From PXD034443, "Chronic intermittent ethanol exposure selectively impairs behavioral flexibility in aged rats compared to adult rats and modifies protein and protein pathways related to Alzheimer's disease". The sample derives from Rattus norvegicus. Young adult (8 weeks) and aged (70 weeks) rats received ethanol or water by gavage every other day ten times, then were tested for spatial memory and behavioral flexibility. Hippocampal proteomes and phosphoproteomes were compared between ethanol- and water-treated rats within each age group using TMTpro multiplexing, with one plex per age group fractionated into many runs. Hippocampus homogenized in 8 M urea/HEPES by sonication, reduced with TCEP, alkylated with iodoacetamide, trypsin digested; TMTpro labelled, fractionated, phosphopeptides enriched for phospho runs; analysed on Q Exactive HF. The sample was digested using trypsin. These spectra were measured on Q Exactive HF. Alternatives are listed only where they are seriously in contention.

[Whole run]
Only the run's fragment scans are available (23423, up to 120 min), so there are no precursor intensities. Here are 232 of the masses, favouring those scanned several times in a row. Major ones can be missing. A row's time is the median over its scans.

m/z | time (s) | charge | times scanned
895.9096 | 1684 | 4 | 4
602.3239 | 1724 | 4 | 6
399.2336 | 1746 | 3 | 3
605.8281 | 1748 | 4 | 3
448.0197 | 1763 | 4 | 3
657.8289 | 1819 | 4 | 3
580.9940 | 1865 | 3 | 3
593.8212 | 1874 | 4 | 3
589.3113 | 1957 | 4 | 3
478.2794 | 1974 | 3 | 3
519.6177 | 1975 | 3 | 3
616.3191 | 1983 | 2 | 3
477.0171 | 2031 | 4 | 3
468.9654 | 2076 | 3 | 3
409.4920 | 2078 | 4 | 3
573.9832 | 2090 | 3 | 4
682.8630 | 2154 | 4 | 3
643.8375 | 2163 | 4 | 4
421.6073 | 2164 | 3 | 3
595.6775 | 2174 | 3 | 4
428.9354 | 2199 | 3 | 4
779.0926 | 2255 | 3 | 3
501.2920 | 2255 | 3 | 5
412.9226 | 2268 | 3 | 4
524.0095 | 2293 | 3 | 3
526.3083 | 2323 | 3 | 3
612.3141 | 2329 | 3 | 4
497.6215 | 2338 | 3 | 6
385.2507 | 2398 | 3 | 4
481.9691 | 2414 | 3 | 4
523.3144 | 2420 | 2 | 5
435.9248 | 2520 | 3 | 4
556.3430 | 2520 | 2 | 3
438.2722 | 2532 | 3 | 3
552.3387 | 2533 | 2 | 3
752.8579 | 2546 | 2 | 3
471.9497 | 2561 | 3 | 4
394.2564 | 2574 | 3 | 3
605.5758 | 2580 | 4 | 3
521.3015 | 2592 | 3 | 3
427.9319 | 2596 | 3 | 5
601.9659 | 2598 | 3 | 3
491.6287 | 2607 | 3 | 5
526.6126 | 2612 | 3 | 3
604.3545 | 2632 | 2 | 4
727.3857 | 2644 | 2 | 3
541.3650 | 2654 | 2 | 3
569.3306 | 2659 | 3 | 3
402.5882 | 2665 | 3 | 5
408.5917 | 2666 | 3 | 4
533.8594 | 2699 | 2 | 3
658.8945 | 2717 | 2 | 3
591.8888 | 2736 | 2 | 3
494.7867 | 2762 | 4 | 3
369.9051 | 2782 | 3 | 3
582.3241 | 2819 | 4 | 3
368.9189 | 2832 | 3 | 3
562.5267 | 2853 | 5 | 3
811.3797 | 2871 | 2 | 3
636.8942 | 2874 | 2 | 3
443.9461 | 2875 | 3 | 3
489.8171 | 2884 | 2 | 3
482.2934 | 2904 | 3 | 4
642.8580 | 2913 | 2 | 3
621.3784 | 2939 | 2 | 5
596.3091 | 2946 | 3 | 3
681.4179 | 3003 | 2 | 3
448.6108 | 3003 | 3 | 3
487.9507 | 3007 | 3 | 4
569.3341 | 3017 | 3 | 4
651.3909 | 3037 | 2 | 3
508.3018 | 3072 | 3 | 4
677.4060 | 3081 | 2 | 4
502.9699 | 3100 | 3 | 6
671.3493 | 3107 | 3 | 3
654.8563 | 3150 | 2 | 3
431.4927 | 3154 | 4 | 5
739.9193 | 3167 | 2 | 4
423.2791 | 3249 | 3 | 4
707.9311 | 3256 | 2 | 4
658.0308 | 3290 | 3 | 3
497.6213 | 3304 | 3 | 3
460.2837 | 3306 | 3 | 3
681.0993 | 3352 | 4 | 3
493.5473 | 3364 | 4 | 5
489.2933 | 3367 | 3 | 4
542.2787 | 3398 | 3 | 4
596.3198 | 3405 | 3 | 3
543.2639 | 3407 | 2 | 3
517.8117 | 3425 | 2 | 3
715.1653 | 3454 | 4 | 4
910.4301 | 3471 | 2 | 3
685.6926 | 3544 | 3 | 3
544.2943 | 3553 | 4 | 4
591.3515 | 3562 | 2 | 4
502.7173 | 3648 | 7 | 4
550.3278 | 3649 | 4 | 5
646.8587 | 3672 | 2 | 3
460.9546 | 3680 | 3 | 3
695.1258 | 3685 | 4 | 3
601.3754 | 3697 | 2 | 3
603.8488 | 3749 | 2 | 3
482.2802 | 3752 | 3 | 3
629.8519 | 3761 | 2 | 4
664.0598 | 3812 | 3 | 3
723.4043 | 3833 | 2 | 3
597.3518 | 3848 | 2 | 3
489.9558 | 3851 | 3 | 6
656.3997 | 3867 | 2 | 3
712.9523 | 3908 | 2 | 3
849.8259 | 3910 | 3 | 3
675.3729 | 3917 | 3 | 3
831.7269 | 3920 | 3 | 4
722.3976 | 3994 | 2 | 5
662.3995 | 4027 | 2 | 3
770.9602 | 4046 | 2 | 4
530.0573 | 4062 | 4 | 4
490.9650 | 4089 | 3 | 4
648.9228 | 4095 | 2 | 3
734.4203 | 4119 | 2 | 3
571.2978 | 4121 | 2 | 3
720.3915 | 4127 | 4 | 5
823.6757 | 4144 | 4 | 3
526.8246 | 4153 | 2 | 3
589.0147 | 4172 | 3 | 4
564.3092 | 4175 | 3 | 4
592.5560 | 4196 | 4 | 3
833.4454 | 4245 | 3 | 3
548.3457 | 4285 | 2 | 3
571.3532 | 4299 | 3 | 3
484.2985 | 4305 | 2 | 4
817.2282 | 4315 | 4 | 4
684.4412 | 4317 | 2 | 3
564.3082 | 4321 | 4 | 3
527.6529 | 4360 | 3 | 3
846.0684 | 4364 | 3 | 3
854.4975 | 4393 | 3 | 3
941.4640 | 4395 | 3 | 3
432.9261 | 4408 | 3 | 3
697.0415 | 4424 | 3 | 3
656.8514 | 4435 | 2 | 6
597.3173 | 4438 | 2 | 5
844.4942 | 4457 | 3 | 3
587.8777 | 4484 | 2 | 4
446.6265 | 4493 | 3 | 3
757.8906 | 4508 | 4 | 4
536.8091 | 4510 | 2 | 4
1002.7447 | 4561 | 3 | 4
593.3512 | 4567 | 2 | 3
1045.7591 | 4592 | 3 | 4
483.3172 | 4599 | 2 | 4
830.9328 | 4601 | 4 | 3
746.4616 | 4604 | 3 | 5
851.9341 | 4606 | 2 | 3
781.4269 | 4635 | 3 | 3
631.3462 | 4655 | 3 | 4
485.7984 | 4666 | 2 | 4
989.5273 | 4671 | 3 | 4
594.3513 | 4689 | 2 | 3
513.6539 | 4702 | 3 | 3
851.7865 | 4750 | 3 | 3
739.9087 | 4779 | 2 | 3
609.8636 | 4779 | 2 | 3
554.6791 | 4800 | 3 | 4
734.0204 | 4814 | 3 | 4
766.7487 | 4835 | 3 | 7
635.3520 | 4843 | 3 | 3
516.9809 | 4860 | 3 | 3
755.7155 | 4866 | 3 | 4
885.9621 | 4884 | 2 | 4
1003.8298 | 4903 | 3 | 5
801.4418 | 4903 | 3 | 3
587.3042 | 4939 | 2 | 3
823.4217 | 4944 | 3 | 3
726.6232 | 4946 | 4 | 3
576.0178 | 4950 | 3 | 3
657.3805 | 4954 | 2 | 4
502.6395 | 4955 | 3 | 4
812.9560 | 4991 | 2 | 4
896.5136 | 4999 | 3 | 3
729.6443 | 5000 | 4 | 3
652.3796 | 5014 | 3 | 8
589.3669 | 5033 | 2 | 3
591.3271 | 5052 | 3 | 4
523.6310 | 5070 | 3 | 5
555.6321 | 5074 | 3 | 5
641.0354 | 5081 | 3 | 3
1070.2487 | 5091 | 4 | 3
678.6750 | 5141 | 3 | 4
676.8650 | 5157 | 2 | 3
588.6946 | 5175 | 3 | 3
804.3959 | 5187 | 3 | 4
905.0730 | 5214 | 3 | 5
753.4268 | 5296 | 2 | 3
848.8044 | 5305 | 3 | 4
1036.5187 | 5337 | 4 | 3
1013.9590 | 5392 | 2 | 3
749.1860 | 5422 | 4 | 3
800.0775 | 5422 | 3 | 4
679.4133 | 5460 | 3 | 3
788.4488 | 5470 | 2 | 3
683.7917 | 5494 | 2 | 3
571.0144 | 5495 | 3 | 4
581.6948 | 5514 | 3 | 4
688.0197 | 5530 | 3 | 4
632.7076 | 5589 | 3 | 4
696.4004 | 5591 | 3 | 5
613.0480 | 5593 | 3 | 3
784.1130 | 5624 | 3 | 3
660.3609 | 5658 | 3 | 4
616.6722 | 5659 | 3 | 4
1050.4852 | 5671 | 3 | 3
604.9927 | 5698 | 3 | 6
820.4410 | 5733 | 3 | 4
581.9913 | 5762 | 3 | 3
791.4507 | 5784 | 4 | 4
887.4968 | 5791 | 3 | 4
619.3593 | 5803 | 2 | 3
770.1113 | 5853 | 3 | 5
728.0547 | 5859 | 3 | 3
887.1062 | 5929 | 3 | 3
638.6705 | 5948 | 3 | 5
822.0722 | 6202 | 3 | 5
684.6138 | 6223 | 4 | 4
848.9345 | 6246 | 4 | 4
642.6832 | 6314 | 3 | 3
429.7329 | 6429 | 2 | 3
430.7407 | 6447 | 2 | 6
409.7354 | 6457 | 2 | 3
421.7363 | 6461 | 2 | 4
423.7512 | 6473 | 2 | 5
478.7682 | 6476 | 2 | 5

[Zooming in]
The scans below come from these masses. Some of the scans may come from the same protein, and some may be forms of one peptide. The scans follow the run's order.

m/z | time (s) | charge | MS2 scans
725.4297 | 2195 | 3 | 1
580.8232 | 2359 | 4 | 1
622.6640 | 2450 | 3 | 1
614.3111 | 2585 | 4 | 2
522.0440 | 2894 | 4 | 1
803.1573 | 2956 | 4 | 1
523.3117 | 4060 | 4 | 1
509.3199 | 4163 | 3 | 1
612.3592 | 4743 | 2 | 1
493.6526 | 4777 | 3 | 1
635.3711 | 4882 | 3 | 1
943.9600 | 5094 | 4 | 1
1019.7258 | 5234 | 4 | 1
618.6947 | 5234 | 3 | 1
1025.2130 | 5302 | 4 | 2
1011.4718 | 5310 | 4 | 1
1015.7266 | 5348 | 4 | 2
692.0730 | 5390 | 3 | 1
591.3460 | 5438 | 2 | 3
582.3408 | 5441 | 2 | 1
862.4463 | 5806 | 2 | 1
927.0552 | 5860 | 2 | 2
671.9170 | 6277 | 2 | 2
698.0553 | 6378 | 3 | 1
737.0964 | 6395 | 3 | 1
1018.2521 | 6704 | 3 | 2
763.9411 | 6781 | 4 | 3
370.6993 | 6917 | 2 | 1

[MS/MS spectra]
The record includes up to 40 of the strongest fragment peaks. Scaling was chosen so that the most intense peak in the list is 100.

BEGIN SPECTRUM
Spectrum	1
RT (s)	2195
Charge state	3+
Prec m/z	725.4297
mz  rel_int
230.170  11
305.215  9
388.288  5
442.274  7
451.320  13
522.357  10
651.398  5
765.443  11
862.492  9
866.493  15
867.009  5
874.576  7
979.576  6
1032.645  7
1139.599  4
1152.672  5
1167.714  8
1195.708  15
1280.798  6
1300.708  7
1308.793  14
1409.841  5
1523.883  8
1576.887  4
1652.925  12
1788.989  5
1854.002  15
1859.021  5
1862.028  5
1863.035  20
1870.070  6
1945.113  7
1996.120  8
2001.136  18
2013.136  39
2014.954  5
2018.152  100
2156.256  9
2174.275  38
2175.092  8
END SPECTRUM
Fragment matches:
  451.320 y1 +K[TMTpro]
  522.357 y2 +A
  651.398 y3 +E
  765.443 y4 +N
  866.493 y5 +T
  979.576 y6 +L
  1300.708 y9 +GTY
  867.009 y10++ +K[TMTpro]
  442.274 b1 +[TMTpro]-H
  874.576 b2 +K[TMTpro]
  1032.645 b4 +GT
  1195.708 b5 +Y
  1308.793 b6 +L
  1409.841 b7 +T
  1523.883 b8 +N
  1652.925 b9 +E
  862.492 b10++ +A
  1167.714 a5
  1280.798 a6
  2174.275 precursor
  305.215 cleaved tag
Proposed peptides:
1. [TMTpro]-HK[TMTpro]GTYLTNEAK[TMTpro] [high]
Source protein: Cell adhesion molecule 2 (Cadm2, Q1WIM2)

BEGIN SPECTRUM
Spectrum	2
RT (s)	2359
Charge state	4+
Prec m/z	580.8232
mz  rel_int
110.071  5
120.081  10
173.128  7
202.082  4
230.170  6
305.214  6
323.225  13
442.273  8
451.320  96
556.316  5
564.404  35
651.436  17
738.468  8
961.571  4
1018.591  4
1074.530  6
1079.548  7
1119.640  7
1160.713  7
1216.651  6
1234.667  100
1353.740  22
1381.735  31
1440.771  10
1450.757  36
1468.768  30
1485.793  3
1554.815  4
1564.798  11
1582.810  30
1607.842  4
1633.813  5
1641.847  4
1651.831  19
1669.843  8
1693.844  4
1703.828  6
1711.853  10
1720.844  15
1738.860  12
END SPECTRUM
Fragment matches:
  451.320 y1 +K[TMTpro]
  564.404 y2 +L
  651.436 y3 +S
  738.468 y4 +S
  1582.810 b10
  1669.843 b11 +S
  1564.798 b10-H2O
  1651.831 b11-H2O
  1738.860 b12-H2O
  1554.815 a10
  1641.847 a11
  305.214 cleaved tag
Proposed peptides:
1. [TMTpro]-NM[Oxidation]GYVQQRRESSLK[TMTpro] [low]
Source protein: BUB3 mitotic checkpoint protein (Bub3, A0A8I5ZYB5), if the peptide is right

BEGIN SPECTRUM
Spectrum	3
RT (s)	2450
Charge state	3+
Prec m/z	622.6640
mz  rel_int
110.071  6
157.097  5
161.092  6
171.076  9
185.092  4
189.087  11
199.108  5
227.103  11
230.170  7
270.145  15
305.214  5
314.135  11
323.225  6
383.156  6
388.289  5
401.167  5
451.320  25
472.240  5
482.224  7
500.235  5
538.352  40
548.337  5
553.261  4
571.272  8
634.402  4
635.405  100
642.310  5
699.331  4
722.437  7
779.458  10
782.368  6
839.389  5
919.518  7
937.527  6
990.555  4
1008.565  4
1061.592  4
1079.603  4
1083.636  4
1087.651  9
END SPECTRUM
Fragment matches:
  451.320 y1 +K[TMTpro]
  538.352 y2 +S
  635.405 y3 +P
  722.437 y4 +S
  779.458 y5 +G
  937.527 y7 +GT
  1008.565 y8 +A
  1079.603 y9 +A
  189.087 b2 +TS
  919.518 y7-H2O
  990.555 y8-H2O
  1061.592 y9-H2O
  171.076 b2-H2O
  270.145 b3-H2O
  161.092 a2
  157.097 SP-CO internal
  185.092 SP internal
  199.108 PE-CO internal
  227.103 PE internal
  314.135 PES internal
  401.167 PESS internal
  500.235 PESSV internal
  571.272 PESSVA internal
  305.214 cleaved tag
Proposed peptides:
1. TSVPESSVAAGTGSPSK[TMTpro] [high]
Source protein: LIM and calponin homology domains 1 (Limch1, A0A8I5XVC5)

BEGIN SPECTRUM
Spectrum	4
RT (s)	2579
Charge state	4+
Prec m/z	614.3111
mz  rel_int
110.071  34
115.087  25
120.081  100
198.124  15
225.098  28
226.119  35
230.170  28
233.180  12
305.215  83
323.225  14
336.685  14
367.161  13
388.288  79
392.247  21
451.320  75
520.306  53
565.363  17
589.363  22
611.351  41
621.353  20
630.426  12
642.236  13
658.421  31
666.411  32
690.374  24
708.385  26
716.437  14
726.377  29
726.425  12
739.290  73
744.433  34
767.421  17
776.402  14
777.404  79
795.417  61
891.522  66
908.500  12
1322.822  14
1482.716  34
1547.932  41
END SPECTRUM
Fragment matches:
  451.320 y1 +K[TMTpro]
  611.351 y2 +C[Carbamidomethyl]
  726.377 y3 +D
  225.098 b2 +SH
  744.433 b4 +SK[TMTpro]
  1482.716 b12
  726.425 b4-H2O
  716.437 a4
  367.161 PPGD internal
  110.071 immonium H
  120.081 immonium F
  305.215 cleaved tag
Proposed peptides:
1. SHSK[TMTpro]PPGDEAGDVFDC[Carbamidomethyl]K[TMTpro] [fairly high]
Source protein: Phosphatidylinositol-3,4,5-trisphosphate-dependent Rac exchange factor 2 (Prex2, A0ABK0L6V7)

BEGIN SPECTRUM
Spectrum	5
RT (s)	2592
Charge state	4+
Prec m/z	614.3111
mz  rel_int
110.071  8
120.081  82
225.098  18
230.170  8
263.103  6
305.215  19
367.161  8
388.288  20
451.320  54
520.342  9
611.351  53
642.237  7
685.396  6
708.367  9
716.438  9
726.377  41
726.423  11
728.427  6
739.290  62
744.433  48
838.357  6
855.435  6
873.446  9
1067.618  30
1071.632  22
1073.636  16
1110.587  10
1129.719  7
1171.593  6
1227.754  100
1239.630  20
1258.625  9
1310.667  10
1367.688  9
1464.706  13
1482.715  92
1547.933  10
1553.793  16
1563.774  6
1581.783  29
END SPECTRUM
Same precursor as scan 4 and at about the same time. The peaks in common include scan 4's b2, b4, b12, y1, y2 and y3.
Fragment matches:
  451.320 y1 +K[TMTpro]
  611.351 y2 +C[Carbamidomethyl]
  726.377 y3 +D
  873.446 y4 +F
  225.098 b2 +SH
  744.433 b4 +SK[TMTpro]
  1110.587 b8
  1239.630 b9 +E
  1310.667 b10 +A
  1367.688 b11 +G
  1482.715 b12 +D
  1581.783 b13 +V
  708.367 y3-H2O
  855.435 y4-H2O
  726.423 b4-H2O
  1464.706 b12-H2O
  1563.774 b13-H2O
  716.438 a4
  1553.793 a13
  263.103 FD internal
  367.161 PPGD internal
  520.342 SK[TMTpro] internal
  110.071 immonium H
  120.081 immonium F
  305.215 cleaved tag
Proposed peptides:
1. SHSK[TMTpro]PPGDEAGDVFDC[Carbamidomethyl]K[TMTpro] [high]
Source protein: Phosphatidylinositol-3,4,5-trisphosphate-dependent Rac exchange factor 2 (Prex2, A0ABK0L6V7)

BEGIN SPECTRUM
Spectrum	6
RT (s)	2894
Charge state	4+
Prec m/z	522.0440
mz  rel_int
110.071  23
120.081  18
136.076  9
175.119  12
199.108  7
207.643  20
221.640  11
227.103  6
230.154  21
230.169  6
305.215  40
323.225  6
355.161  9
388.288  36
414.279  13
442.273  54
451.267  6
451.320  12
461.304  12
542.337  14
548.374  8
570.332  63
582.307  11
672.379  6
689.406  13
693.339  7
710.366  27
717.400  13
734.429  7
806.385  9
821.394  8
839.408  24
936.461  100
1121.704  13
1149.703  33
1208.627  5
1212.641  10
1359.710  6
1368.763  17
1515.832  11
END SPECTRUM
Fragment matches:
  175.119 y1 +R
  451.267 y3 +LY
  582.307 y4 +M
  710.366 y5 +Q
  839.408 y6 +E
  936.461 y7 +P
  1368.763 y8 +K[TMTpro]
  1515.832 y9 +F
  442.273 b1 +[TMTpro]-H
  221.640 b1++
  570.332 b2 +Q
  717.400 b3 +F
  1149.703 b4 +K[TMTpro]
  693.339 y5-NH3
  821.394 y6-H2O
  414.279 a1
  542.337 a2
  689.406 a3
  1121.704 a4
  199.108 PE-CO internal
  227.103 PE internal
  355.161 PEQ internal
  110.071 immonium H
  120.081 immonium F
  136.076 immonium Y
  305.215 cleaved tag
Proposed peptides:
1. [TMTpro]-HQFK[TMTpro]PEQMLYR [high]
Source protein: Phosphatidylinositol-3,4,5-trisphosphate-dependent Rac exchange factor 2 (Prex2, A0ABK0L6V7)

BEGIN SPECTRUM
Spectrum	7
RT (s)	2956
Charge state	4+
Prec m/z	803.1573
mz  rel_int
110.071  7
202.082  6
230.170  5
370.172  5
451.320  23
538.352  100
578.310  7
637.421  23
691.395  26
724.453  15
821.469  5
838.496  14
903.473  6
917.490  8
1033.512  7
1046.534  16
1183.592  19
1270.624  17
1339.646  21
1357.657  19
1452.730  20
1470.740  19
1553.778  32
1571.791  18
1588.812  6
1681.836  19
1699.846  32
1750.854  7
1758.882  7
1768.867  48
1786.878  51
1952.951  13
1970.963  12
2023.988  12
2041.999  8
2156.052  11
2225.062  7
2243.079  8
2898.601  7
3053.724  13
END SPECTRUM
Fragment matches:
  451.320 y1 +K[TMTpro]
  538.352 y2 +S
  637.421 y3 +V
  724.453 y4 +S
  838.496 y5 +N
  578.310 b3 +[TMTpro]-ESG
  691.395 b4 +L
  917.490 b6 +PE
  1046.534 b7 +E
  1183.592 b8 +H
  1270.624 b9 +S
  1357.657 b10 +S
  1470.740 b11 +L
  1571.791 b12 +T
  1699.846 b13 +Q
  1786.878 b14 +S
  1970.963 b16 +PS
  2041.999 b17 +A
  2156.052 b18 +N
  2243.079 b19 +S
  821.469 y5-NH3
  1339.646 b10-H2O
  1452.730 b11-H2O
  1553.778 b12-H2O
  1681.836 b13-H2O
  1768.867 b14-H2O
  1952.951 b16-H2O
  2023.988 b17-H2O
  2225.062 b19-H2O
  1758.882 a14
  202.082 NS internal
  370.172 PSAN internal
  110.071 immonium H
Proposed peptides:
1. [TMTpro]-ESGLPEEHSSLTQSPSANSENSVSK[TMTpro] [high]
Source protein: LIM and calponin homology domains 1 (Limch1, A0A8I5XVC5)

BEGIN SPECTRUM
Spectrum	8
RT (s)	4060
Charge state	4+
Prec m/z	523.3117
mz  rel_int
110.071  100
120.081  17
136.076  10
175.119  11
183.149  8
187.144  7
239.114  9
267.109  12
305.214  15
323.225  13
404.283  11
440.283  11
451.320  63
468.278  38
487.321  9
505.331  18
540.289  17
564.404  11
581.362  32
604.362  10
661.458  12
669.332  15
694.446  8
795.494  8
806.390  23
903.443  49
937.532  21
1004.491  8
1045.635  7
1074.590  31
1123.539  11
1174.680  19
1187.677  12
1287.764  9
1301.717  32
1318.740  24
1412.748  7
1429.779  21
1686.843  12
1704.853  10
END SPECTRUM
Fragment matches:
  451.320 y1 +K[TMTpro]
  564.404 y2 +I
  661.458 y3 +P
  404.283 b1 +[TMTpro]-V
  505.331 b2 +T
  937.532 b6
  1074.590 b7 +H
  1187.677 b8 +L
  1301.717 b9 +N
  1429.779 b10 +Q
  487.321 b2-H2O
  1412.748 b10-NH3
  239.114 EH-CO internal
  267.109 EH internal
  110.071 immonium H
  120.081 immonium F
  305.214 cleaved tag
Proposed peptides:
1. [TMTpro]-VTVGFEHLNQPIK[TMTpro] [high]
Source protein: Transmembrane protein 181 (Tmem181, A0A8I6GD86)

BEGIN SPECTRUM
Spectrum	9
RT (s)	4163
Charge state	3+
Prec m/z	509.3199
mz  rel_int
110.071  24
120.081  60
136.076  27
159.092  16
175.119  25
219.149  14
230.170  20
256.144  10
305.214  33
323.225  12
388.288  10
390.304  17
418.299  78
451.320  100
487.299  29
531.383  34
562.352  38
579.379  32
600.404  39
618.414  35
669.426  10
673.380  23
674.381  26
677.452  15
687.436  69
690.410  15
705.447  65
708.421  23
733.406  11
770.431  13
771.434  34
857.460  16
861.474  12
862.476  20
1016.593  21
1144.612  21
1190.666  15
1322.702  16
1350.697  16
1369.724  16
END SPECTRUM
Fragment matches:
  451.320 y1 +K[TMTpro]
  579.379 y2 +Q
  708.421 y3 +E
  418.299 b1 +[TMTpro]-I
  531.383 b2 +I
  618.414 b3 +S
  705.447 b4 +S
  562.352 y2-NH3
  690.410 y3-H2O
  600.404 b3-H2O
  687.436 b4-H2O
  390.304 a1
  677.452 a4
  305.214 cleaved tag
Proposed peptides:
1. [TMTpro]-IISSIEQK[TMTpro] [high]
Source protein: 14-3-3 protein epsilon (Ywhae, P62260)

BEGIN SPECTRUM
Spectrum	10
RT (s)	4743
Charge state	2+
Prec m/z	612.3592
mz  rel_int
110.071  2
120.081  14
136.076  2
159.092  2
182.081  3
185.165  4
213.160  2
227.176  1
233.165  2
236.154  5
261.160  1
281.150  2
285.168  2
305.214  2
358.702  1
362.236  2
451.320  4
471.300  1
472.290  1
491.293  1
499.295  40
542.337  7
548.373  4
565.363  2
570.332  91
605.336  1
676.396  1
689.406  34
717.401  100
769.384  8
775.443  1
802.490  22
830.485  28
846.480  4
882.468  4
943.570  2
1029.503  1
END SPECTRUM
Fragment matches:
  182.081 y1 +Y
  281.150 y2 +V
  362.236 b1 +[TMTpro]-G
  499.295 b2 +H
  570.332 b3 +A
  717.401 b4 +F
  830.485 b5 +I
  943.570 b6 +L
  472.290 b6++
  471.300 a2
  542.337 a3
  689.406 a4
  802.490 a5
  185.165 LV-CO internal
  213.160 LV internal
  227.176 IL internal
  233.165 FI-CO internal
  261.160 FI internal
  110.071 immonium H
  120.081 immonium F
  136.076 immonium Y
  305.214 cleaved tag
Proposed peptides:
1. [TMTpro]-GHAFILVY [high]
Source protein: DIRAS family GTPase 2 (Diras2, A0A8I5ZKR8)

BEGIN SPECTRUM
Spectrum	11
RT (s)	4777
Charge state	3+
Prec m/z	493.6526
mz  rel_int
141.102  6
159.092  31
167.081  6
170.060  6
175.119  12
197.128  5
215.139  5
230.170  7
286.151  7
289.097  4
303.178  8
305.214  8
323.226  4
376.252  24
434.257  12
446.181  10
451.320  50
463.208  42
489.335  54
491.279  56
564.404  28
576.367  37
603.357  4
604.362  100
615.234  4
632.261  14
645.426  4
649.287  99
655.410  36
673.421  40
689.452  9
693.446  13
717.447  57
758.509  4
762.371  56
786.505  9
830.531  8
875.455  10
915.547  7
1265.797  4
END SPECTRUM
Fragment matches:
  451.320 y1 +K[TMTpro]
  564.404 y2 +L
  693.446 y3 +E
  376.252 b1 +[TMTpro]-A
  489.335 b2 +L
  673.421 b4 +PS
  786.505 b5 +L
  915.547 b6 +E
  655.410 b4-H2O
  645.426 a4
  758.509 a5
  305.214 cleaved tag
Proposed peptides:
1. [TMTpro]-ALPSLELK[TMTpro] [medium]
2. [TMTpro]-AISLPELK[TMTpro] [very low]
More than one sequence is compatible with the scan.
Source protein: ATP synthase subunit s, mitochondrial (Dmac2l, Q5XIM4), if the peptide is right

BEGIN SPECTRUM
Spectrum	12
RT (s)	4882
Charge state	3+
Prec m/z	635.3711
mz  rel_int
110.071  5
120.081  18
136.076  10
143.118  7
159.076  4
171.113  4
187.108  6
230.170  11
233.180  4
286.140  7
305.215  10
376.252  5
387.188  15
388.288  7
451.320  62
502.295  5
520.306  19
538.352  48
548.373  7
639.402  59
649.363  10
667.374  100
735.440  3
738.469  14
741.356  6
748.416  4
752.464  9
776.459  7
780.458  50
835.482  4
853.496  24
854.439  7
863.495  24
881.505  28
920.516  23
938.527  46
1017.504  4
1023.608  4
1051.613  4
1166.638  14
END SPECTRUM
Fragment matches:
  451.320 y1 +K[TMTpro]
  538.352 y2 +S
  639.402 y3 +T
  738.469 y4 +V
  853.496 y5 +D
  1023.608 y7 +GI
  376.252 b1 +[TMTpro]-A
  520.306 b3 +GS
  667.374 b4 +F
  780.458 b5 +I
  881.505 b6 +T
  938.527 b7 +G
  1051.613 b8 +I
  1166.638 b9 +D
  835.482 y5-H2O
  502.295 b3-H2O
  649.363 b4-H2O
  863.495 b6-H2O
  920.516 b7-H2O
  752.464 a5
  143.118 GI-CO internal
  159.076 TG internal
  171.113 GI internal
  286.140 GID internal
  387.188 TGID internal
  120.081 immonium F
  305.215 cleaved tag
Proposed peptides:
1. [TMTpro]-AGSFITGIDVTSK[TMTpro] [high]
Source protein: Nuclear cap-binding protein subunit 3 (Ncbp3, D3ZXL5)

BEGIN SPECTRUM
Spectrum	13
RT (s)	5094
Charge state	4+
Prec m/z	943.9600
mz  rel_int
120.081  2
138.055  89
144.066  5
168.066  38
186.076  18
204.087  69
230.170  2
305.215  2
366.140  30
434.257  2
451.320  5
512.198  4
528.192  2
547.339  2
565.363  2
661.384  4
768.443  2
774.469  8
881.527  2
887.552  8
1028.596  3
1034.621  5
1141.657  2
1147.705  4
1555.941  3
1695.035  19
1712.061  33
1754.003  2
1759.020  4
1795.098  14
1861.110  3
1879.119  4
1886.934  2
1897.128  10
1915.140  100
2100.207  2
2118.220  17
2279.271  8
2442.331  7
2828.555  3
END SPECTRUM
Fragment matches:
  451.320 y1 +K[TMTpro]
  565.363 y2 +N
  434.257 b1 +[TMTpro]-E
  547.339 b2 +L
  661.384 b3 +N
  774.469 b4 +I
  887.552 b5 +L
  1034.621 b6 +F
  1147.705 b7 +L
  138.055 ox HexNAc fragment
  144.066 ox HexNAc fragment
  168.066 ox HexNAc-2H2O
  186.076 ox HexNAc-H2O
  204.087 ox HexNAc
  366.140 ox HexHexNAc
  512.198 ox HexHexNAcFuc
  528.192 ox Hex2HexNAc
  1712.061 Y0
  1915.140 Y1
  2118.220 Y2
  2442.331 Y4
  120.081 immonium F
  305.215 cleaved tag
Proposed peptides:
1. [TMTpro]-ELNILFLNK[TMTpro] with an N-glycan of about 2061 Da, composition not settled [fairly high]
Source protein: Cell adhesion molecule 2 (Cadm2, Q1WIM2)

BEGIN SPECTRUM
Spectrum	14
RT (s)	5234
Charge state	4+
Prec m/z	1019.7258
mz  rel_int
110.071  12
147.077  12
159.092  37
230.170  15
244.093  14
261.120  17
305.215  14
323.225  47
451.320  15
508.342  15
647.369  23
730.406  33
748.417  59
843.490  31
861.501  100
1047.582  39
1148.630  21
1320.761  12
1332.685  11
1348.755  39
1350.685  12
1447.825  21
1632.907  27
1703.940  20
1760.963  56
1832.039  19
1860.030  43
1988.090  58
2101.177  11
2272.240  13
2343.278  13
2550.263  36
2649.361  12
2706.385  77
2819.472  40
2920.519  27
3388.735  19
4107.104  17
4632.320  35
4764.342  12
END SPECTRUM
Fragment matches:
  147.077 y1 +Q
  261.120 y2 +N
  647.369 b3 +[TMTpro]-DNL
  748.417 b4 +T
  861.501 b5 +L
  1047.582 b6 +W
  1148.630 b7 +T
  1350.685 b9 +SD
  244.093 y2-NH3
  730.406 b4-H2O
  843.490 b5-H2O
  1332.685 b9-H2O
  159.092 immonium W
  305.215 cleaved tag
Proposed peptides:
1. [TMTpro]-DNLTLWTSDM[Oxidation]QGDGEEQNK[TMTpro]EALQDVEDENQ [fairly high]
Source protein: 14-3-3 protein epsilon (Ywhae, P62260)

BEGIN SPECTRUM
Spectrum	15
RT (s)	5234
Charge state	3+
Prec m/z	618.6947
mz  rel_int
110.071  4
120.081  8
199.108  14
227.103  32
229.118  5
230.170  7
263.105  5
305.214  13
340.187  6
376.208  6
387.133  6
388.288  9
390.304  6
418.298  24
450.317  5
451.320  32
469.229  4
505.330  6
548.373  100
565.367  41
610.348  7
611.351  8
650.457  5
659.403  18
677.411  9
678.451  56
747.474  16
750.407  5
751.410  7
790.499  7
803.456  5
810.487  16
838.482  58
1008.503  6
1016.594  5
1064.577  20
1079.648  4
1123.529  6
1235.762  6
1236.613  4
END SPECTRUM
Fragment matches:
  451.320 y1 +K[TMTpro]
  548.373 y2 +P
  677.411 y3 +E
  790.499 y4 +I
  1016.594 y6 +PE
  418.298 b1 +[TMTpro]-I
  565.367 b2 +F
  678.451 b3 +L
  838.482 b4 +C[Carbamidomethyl]
  1064.577 b6 +PE
  659.403 y3-H2O
  390.304 a1
  650.457 a3
  810.487 a4
  199.108 PE-CO internal
  227.103 PE internal
  340.187 PEI internal
  387.133 C[Carbamidomethyl]PE internal
  469.229 PEIE internal
  120.081 immonium F
  305.214 cleaved tag
Proposed peptides:
1. [TMTpro]-IFLC[Carbamidomethyl]PEIEPK[TMTpro] [high]
Source protein: SWI/SNF related, matrix associated, actin dependent regulator of chromatin, subfamily c, member 2 (Smarcc2, D4A510)

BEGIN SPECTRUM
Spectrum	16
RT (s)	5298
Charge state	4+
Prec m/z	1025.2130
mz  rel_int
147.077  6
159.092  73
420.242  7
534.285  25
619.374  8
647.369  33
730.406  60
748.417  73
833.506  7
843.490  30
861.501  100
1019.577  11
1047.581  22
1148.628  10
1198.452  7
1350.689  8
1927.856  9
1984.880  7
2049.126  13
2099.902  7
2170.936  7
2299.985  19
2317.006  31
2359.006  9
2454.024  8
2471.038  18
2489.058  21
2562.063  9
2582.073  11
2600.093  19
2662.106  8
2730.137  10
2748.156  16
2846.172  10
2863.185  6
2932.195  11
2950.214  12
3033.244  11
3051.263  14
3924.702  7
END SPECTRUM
Fragment matches:
  147.077 y1 +Q
  1198.452 y10
  2317.006 y17
  2489.058 y19 +GD
  2748.156 y21 +MQ
  2863.185 y22 +D
  2950.214 y23 +S
  3051.263 y24 +T
  420.242 b1 +[TMTpro]-D
  534.285 b2 +N
  647.369 b3 +L
  748.417 b4 +T
  861.501 b5 +L
  1047.581 b6 +W
  1148.628 b7 +T
  1350.689 b9 +SD
  1984.880 y14-NH3
  2299.985 y17-NH3
  2471.038 y19-H2O
  2600.093 y20-NH3
  2730.137 y21-H2O
  2846.172 y22-NH3
  2932.195 y23-H2O
  3033.244 y24-H2O
  730.406 b4-H2O
  843.490 b5-H2O
  619.374 a3
  833.506 a5
  159.092 immonium W
Proposed peptides:
1. [TMTpro]-DNLTLWTSDMQGDGEEQNK[TMTpro]EALQDVEDENQ + a calcium ion in place of two protons (+37.947 Da) (site open) [low]
Source protein: 14-3-3 protein epsilon (Ywhae, P62260), if the peptide is right

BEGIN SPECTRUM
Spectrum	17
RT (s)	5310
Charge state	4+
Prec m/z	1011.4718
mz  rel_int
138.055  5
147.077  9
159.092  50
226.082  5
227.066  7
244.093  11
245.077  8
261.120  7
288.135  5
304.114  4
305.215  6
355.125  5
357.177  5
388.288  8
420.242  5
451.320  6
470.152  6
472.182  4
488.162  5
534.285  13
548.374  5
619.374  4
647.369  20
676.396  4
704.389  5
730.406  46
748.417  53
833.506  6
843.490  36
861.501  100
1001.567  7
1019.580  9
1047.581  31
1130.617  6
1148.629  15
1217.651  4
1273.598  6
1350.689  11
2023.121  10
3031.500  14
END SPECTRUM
Fragment matches:
  147.077 y1 +Q
  244.093 y2 +N[Ammonia-loss]
  488.162 y4 +DE
  420.242 b1 +[TMTpro]-D
  534.285 b2 +N
  647.369 b3 +L
  748.417 b4 +T
  861.501 b5 +L
  1047.581 b6 +W
  1148.629 b7 +T
  1350.689 b9 +SD
  226.082 y2-H2O
  227.066 y2-NH3
  355.125 y3-H2O
  470.152 y4-H2O
  730.406 b4-H2O
  843.490 b5-H2O
  1130.617 b7-H2O
  1217.651 b8-H2O
  619.374 a3
  833.506 a5
  1019.580 a6
  245.077 ED internal
  288.135 WT internal
  304.114 TSD internal
  357.177 LQD internal
  676.396 NK[TMTpro]E internal
  159.092 immonium W
  305.215 cleaved tag
Proposed peptides:
1. [TMTpro]-DNLTLWTSDMQGDGEEQNK[TMTpro]EALQDVEDEN[Ammonia-loss]Q [very low]
Source protein: 14-3-3 protein epsilon (Ywhae, P62260), if the peptide is right

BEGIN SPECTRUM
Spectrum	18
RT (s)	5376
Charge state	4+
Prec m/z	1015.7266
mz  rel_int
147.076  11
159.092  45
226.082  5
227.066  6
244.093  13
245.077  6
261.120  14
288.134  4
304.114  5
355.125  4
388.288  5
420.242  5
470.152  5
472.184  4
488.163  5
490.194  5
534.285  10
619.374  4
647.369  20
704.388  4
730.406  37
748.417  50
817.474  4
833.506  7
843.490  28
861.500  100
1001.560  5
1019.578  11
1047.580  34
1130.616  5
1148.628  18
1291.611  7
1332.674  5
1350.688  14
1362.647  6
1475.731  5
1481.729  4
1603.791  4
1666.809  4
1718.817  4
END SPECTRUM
Relative to scan 14, the neutral mass is about 16.00 Da lighter. The peaks in common include that scan's b3, b4, b5, b6, b7, b9, y1 and y2.
Fragment matches:
  147.076 y1 +Q
  261.120 y2 +N
  420.242 b1 +[TMTpro]-D
  534.285 b2 +N
  647.369 b3 +L
  748.417 b4 +T
  861.500 b5 +L
  1047.580 b6 +W
  1148.628 b7 +T
  1350.688 b9 +SD
  1481.729 b10 +M
  1666.809 b12 +QG
  244.093 y2-NH3
  488.163 y4-NH3
  730.406 b4-H2O
  843.490 b5-H2O
  1130.616 b7-H2O
  1332.674 b9-H2O
  619.374 a3
  833.506 a5
  1019.578 a6
  227.066 ED-H2O internal
  245.077 ED internal
  288.134 WT internal
  304.114 TSD internal
  490.194 WTSD internal
  159.092 immonium W
Proposed peptides:
1. [TMTpro]-DNLTLWTSDMQGDGEEQNK[TMTpro]EALQDVEDENQ [fairly high]
Source protein: 14-3-3 protein epsilon (Ywhae, P62260)

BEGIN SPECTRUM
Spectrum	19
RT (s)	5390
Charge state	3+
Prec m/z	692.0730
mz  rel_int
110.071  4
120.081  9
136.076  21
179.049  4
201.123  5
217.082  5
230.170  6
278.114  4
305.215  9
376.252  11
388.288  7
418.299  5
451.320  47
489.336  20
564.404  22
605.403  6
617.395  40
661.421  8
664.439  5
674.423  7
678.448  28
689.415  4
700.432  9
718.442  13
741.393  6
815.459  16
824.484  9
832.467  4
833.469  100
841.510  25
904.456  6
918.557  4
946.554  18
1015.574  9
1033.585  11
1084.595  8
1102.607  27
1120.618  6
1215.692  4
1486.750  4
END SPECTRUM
Fragment matches:
  451.320 y1 +K[TMTpro]
  564.404 y2 +L
  678.448 y3 +N
  841.510 y4 +Y
  376.252 b1 +[TMTpro]-A
  489.336 b2 +L
  617.395 b3 +Q
  718.442 b4 +T
  833.469 b5 +D
  946.554 b6 +I
  1033.585 b7 +S
  1120.618 b8 +S
  661.421 y3-NH3
  824.484 y4-NH3
  700.432 b4-H2O
  815.459 b5-H2O
  1015.574 b7-H2O
  1102.607 b8-H2O
  1215.692 b9-H2O
  918.557 a6
  201.123 IS internal
  217.082 TD internal
  278.114 YN internal
  136.076 immonium Y
  305.215 cleaved tag
Proposed peptides:
1. [TMTpro]-ALQTDISSLYNLK[TMTpro] [high]
Source protein: APC regulator of WNT signaling pathway 2 (Apc2, A0ABK0LAD0)

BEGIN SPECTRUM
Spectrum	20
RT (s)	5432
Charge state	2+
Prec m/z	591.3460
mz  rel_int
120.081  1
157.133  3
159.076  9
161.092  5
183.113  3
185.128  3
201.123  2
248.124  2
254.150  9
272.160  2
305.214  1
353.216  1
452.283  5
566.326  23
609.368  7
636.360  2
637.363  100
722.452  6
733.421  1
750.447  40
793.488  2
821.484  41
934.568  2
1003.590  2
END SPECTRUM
Fragment matches:
  161.092 y2 +AA
  248.124 y3 +S
  452.283 b1 +[TMTpro]-F
  566.326 b2 +N
  637.363 b3 +A
  750.447 b4 +I
  821.484 b5 +A
  934.568 b6 +L
  733.421 b4-NH3
  1003.590 b7-H2O
  609.368 a3
  722.452 a4
  793.488 a5
  157.133 AI-CO internal
  159.076 SA internal
  183.113 LS-H2O internal
  185.128 AI internal
  201.123 LS internal
  254.150 ALS-H2O internal
  272.160 ALS internal
  120.081 immonium F
  305.214 cleaved tag
Proposed peptides:
1. [TMTpro]-FNAIALSAA [high]
Source protein: Ubiquitin carboxyl-terminal hydrolase isozyme L3 (Uchl3, Q91Y78)

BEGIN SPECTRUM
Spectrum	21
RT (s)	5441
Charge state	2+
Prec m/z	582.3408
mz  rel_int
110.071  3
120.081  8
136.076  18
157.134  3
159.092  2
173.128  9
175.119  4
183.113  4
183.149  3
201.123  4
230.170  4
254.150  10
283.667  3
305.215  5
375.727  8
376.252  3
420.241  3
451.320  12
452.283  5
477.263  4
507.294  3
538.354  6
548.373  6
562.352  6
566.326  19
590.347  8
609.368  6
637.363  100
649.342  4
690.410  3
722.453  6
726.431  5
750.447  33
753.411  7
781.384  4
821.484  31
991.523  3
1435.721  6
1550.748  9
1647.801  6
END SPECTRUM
Relative to scan 20, the neutral mass is about 18.01 Da lighter. Shared peaks include that scan's b1, b2, b3, b4 and b5.
Fragment matches:
  452.283 b1 +[TMTpro]-F
  566.326 b2 +N
  637.363 b3 +A
  750.447 b4 +I
  821.484 b5 +A
  609.368 a3
  722.453 a4
  183.113 LS[Dehydrated] internal
  254.150 ALS[Dehydrated] internal
  120.081 immonium F
  305.215 cleaved tag
Proposed peptides:
1. [TMTpro]-FNAIALS[Dehydrated]AA [fairly high]
Source protein: Ubiquitin carboxyl-terminal hydrolase isozyme L3 (Uchl3, Q91Y78)

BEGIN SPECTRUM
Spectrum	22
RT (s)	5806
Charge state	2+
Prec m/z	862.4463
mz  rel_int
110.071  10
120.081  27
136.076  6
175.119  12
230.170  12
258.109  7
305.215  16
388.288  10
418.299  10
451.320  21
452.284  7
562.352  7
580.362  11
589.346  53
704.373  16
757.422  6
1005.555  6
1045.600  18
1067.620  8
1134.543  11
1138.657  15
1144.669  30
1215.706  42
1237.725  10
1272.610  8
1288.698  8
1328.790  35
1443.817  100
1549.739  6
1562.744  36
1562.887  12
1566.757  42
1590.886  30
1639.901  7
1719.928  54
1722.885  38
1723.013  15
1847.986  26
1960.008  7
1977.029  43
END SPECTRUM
Fragment matches: -
Proposed peptides: no peptide assigned

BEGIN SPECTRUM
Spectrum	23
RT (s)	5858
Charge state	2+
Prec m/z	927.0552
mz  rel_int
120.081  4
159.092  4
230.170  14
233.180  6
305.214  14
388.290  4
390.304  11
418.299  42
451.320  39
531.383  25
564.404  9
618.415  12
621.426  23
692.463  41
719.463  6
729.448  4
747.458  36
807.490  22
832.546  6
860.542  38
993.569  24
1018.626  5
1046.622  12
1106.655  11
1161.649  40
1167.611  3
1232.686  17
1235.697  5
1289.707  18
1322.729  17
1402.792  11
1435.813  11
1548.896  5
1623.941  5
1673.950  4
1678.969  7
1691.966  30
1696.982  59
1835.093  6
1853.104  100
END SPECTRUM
Fragment matches:
  451.320 y1 +K[TMTpro]
  564.404 y2 +I
  621.426 y3 +G
  692.463 y4 +A
  807.490 y5 +D
  993.569 y6 +W
  1106.655 y7 +L
  1235.697 y8 +E
  1322.729 y9 +S
  1435.813 y10 +I
  418.299 b1 +[TMTpro]-L
  531.383 b2 +I
  618.415 b3 +S
  747.458 b4 +E
  860.542 b5 +L
  1046.622 b6 +W
  1161.649 b7 +D
  1232.686 b8 +A
  1289.707 b9 +G
  1402.792 b10 +I
  729.448 b4-H2O
  390.304 a1
  719.463 a4
  832.546 a5
  1018.626 a6
  1853.104 precursor
  159.092 immonium W
  305.214 cleaved tag
Proposed peptides:
1. [TMTpro]-LISELWDAGIK[TMTpro] [high]
Source protein: Histidine--tRNA ligase, cytoplasmic (Hars1, Q4QQV4)

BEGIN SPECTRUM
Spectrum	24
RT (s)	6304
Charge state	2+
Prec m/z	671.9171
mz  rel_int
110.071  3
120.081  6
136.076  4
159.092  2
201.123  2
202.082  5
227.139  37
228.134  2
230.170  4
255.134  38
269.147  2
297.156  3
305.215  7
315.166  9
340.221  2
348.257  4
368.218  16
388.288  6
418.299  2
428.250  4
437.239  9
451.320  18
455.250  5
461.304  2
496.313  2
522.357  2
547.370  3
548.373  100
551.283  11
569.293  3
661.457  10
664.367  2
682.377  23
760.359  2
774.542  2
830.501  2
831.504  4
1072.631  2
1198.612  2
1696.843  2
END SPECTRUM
Fragment matches: -
Proposed peptides: unassigned

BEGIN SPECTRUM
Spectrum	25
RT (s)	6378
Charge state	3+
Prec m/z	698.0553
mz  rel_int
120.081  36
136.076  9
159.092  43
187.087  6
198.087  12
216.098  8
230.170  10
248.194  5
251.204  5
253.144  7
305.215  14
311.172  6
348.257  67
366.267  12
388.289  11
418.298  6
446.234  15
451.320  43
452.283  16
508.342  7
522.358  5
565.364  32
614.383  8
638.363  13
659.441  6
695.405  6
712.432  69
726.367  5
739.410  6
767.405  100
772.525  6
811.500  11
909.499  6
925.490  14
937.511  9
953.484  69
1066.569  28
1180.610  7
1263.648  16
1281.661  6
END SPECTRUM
Fragment matches:
  451.320 y1 +K[TMTpro]
  565.364 y2 +N
  712.432 y3 +F
  811.500 y4 +V
  452.283 b1 +[TMTpro]-F
  638.363 b2 +W
  767.405 b3 +E
  953.484 b4 +W
  1066.569 b5 +L
  1180.610 b6 +N
  1281.661 b7 +T
  695.405 y3-NH3
  1263.648 b7-H2O
  739.410 a3
  925.490 a4
  198.087 NT-H2O internal
  216.098 NT internal
  120.081 immonium F
  159.092 immonium W
  305.215 cleaved tag
Proposed peptides:
1. [TMTpro]-FWEWLNTVFNK[TMTpro] [high]
Source protein: ATP synthase subunit s, mitochondrial (Dmac2l, Q5XIM4)

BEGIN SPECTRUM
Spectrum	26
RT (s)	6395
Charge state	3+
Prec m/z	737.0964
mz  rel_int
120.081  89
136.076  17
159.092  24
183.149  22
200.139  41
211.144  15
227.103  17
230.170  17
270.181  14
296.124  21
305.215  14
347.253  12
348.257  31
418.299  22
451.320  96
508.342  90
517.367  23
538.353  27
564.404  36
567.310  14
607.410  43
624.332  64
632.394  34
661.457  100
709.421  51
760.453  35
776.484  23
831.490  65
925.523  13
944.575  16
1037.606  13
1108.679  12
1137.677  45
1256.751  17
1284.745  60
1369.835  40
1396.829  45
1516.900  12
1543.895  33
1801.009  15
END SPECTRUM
Fragment matches:
  451.320 y1 +K[TMTpro]
  508.342 y2 +G
  607.410 y3 +V
  925.523 y6-NH3
  200.139 a2
  120.081 immonium F
  305.215 cleaved tag
Proposed peptides:
1. NIPLLFLQNITGFMVGK[TMTpro] [low]
Source protein: Methylcrotonoyl-CoA carboxylase beta chain, mitochondrial (Mccc2, Q5XIT9), if the peptide is right

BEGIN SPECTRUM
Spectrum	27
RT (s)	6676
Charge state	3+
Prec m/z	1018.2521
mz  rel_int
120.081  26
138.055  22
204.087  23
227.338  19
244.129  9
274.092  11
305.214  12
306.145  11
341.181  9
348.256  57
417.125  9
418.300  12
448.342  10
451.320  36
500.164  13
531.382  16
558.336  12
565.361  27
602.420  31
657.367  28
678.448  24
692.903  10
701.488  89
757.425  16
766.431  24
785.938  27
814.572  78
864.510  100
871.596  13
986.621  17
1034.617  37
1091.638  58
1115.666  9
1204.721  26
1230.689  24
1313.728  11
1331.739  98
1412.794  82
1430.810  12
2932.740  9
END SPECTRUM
Fragment matches:
  451.320 y1 +K[TMTpro]
  565.361 y2 +N
  678.448 y3 +L
  864.510 y5 +GE
  1034.617 y7 +GI
  1091.638 y8 +G
  1204.721 y9 +L
  418.300 b1 +[TMTpro]-L
  531.382 b2 +I
  602.420 b3 +A
  701.488 b4 +V
  814.572 b5 +I
  871.596 b6 +G
  986.621 b7 +D
  1115.666 b8 +E
  1230.689 b9 +D
  1331.739 b10 +T
  1430.810 b11 +V
  1313.728 b10-H2O
  1412.794 b11-H2O
  306.145 TGF internal
  417.125 GDED internal
  120.081 immonium F
  305.214 cleaved tag
Proposed peptides:
1. [TMTpro]-LIAVIGDEDTVTGFLLGGIGELNK[TMTpro] [high]
Source protein: V-type proton ATPase subunit F (Atp6v1f, P50408)

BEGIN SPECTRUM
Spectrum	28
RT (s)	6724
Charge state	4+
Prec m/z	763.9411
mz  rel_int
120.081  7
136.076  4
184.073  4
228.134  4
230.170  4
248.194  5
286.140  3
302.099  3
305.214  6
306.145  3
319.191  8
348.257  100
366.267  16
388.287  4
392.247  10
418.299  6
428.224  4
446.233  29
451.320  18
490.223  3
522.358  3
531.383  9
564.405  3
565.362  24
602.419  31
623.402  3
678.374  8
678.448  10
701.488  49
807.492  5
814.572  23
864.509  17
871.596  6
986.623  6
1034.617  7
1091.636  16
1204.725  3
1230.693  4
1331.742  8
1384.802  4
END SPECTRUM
The same neutral mass as scan 27, at another charge. Recurring here: scan 27's b10, y1, y2, y3, y5, y7, y8 and y9.
Fragment matches:
  451.320 y1 +K[TMTpro]
  565.362 y2 +N
  678.448 y3 +L
  807.492 y4 +E
  864.509 y5 +G
  1034.617 y7 +GI
  1091.636 y8 +G
  1204.725 y9 +L
  418.299 b1 +[TMTpro]-L
  531.383 b2 +I
  602.419 b3 +A
  701.488 b4 +V
  814.572 b5 +I
  871.596 b6 +G
  986.623 b7 +D
  1230.693 b9 +ED
  1331.742 b10 +T
  228.134 LN internal
  286.140 IGD internal
  302.099 GDE internal
  306.145 TGF internal
  120.081 immonium F
  305.214 cleaved tag
Proposed peptides:
1. [TMTpro]-LIAVIGDEDTVTGFLLGGIGELNK[TMTpro] [high]
Source protein: V-type proton ATPase subunit F (Atp6v1f, P50408)

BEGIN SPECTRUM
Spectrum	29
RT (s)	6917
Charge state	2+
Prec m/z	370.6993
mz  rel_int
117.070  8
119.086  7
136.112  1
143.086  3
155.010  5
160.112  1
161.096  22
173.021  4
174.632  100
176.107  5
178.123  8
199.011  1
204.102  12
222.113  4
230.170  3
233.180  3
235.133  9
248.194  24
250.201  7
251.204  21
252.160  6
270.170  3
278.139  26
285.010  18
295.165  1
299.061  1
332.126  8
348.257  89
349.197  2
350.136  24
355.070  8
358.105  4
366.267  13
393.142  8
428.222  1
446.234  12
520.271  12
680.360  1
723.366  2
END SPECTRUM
Fragment matches: -
Proposed peptides: none found

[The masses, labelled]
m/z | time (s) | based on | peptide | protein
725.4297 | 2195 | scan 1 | [TMTpro]-HK[TMTpro]GTYLTNEAK[TMTpro] | Cadm2
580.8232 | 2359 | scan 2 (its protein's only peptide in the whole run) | [TMTpro]-NM[Oxidation]GYVQQRRESSLK[TMTpro] (uncertain) | Bub3, if the peptide is right (rests on one peptide)
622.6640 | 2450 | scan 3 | TSVPESSVAAGTGSPSK[TMTpro] | Limch1
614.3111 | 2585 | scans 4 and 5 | SHSK[TMTpro]PPGDEAGDVFDC[Carbamidomethyl]K[TMTpro] | Prex2
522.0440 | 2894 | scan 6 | [TMTpro]-HQFK[TMTpro]PEQMLYR | Prex2
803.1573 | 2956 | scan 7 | [TMTpro]-ESGLPEEHSSLTQSPSANSENSVSK[TMTpro] | Limch1
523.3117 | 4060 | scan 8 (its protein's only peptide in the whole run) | [TMTpro]-VTVGFEHLNQPIK[TMTpro] | Tmem181 (rests on one peptide)
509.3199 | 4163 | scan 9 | [TMTpro]-IISSIEQK[TMTpro] | Ywhae
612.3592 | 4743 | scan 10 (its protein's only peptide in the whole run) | [TMTpro]-GHAFILVY | Diras2 (rests on one peptide)
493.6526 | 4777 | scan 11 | [TMTpro]-ALPSLELK[TMTpro] (uncertain) | Dmac2l, if the peptide is right
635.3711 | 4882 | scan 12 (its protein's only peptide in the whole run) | [TMTpro]-AGSFITGIDVTSK[TMTpro] | Ncbp3 (rests on one peptide)
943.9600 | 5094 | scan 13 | [TMTpro]-ELNILFLNK[TMTpro] plus an N-glycan near 2061 Da; its composition is open | Cadm2
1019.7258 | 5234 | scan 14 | [TMTpro]-DNLTLWTSDM[Oxidation]QGDGEEQNK[TMTpro]EALQDVEDENQ | Ywhae
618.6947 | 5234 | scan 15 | [TMTpro]-IFLC[Carbamidomethyl]PEIEPK[TMTpro] | Smarcc2
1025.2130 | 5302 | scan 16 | [TMTpro]-DNLTLWTSDMQGDGEEQNK[TMTpro]EALQDVEDENQ with a calcium ion in place of two protons (+37.947 Da) (unlocalised) (only a guess) | Ywhae, if the peptide is right
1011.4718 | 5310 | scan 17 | [TMTpro]-DNLTLWTSDMQGDGEEQNK[TMTpro]EALQDVEDEN[Ammonia-loss]Q (only a guess) | Ywhae, if the peptide is right
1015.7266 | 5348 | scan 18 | [TMTpro]-DNLTLWTSDMQGDGEEQNK[TMTpro]EALQDVEDENQ | Ywhae
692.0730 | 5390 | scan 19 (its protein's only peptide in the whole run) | [TMTpro]-ALQTDISSLYNLK[TMTpro] | Apc2 (rests on one peptide)
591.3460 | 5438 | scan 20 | [TMTpro]-FNAIALSAA | Uchl3
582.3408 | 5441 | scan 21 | [TMTpro]-FNAIALS[Dehydrated]AA | Uchl3
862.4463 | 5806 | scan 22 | unassigned | -
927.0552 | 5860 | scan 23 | [TMTpro]-LISELWDAGIK[TMTpro] | Hars1
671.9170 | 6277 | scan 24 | unassigned | -
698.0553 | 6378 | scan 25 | [TMTpro]-FWEWLNTVFNK[TMTpro] | Dmac2l
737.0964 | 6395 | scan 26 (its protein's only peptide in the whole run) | NIPLLFLQNITGFMVGK[TMTpro] (uncertain) | Mccc2, if the peptide is right (rests on one peptide)
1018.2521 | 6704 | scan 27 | [TMTpro]-LIAVIGDEDTVTGFLLGGIGELNK[TMTpro] | Atp6v1f
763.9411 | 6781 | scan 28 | [TMTpro]-LIAVIGDEDTVTGFLLGGIGELNK[TMTpro] | Atp6v1f
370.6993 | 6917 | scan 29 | unassigned | -

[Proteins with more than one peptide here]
- Scans 1 and 13: 2 peptides of Cell adhesion molecule 2 (Cadm2, Q1WIM2). These scans cover residues 280-288 and 395-405 of its 435 residues.
- Scans 3 and 7: 2 peptides of LIM and calponin homology domains 1 (Limch1, A0A8I5XVC5). These scans cover residues 960-976 and 1363-1387 of its 1561 residues.
- Scans 4, 5 and 6: 2 peptides of Phosphatidylinositol-3,4,5-trisphosphate-dependent Rac exchange factor 2 (Prex2, A0ABK0L6V7). These scans cover residues 443-453 and 763-779 of its 1598 residues.
- Scans 9, 14 and 18: 2 peptides of 14-3-3 protein epsilon (Ywhae, P62260). These scans cover residues 62-69 and 226-255 of its 255 residues. Scans 16 and 17 may belong here too.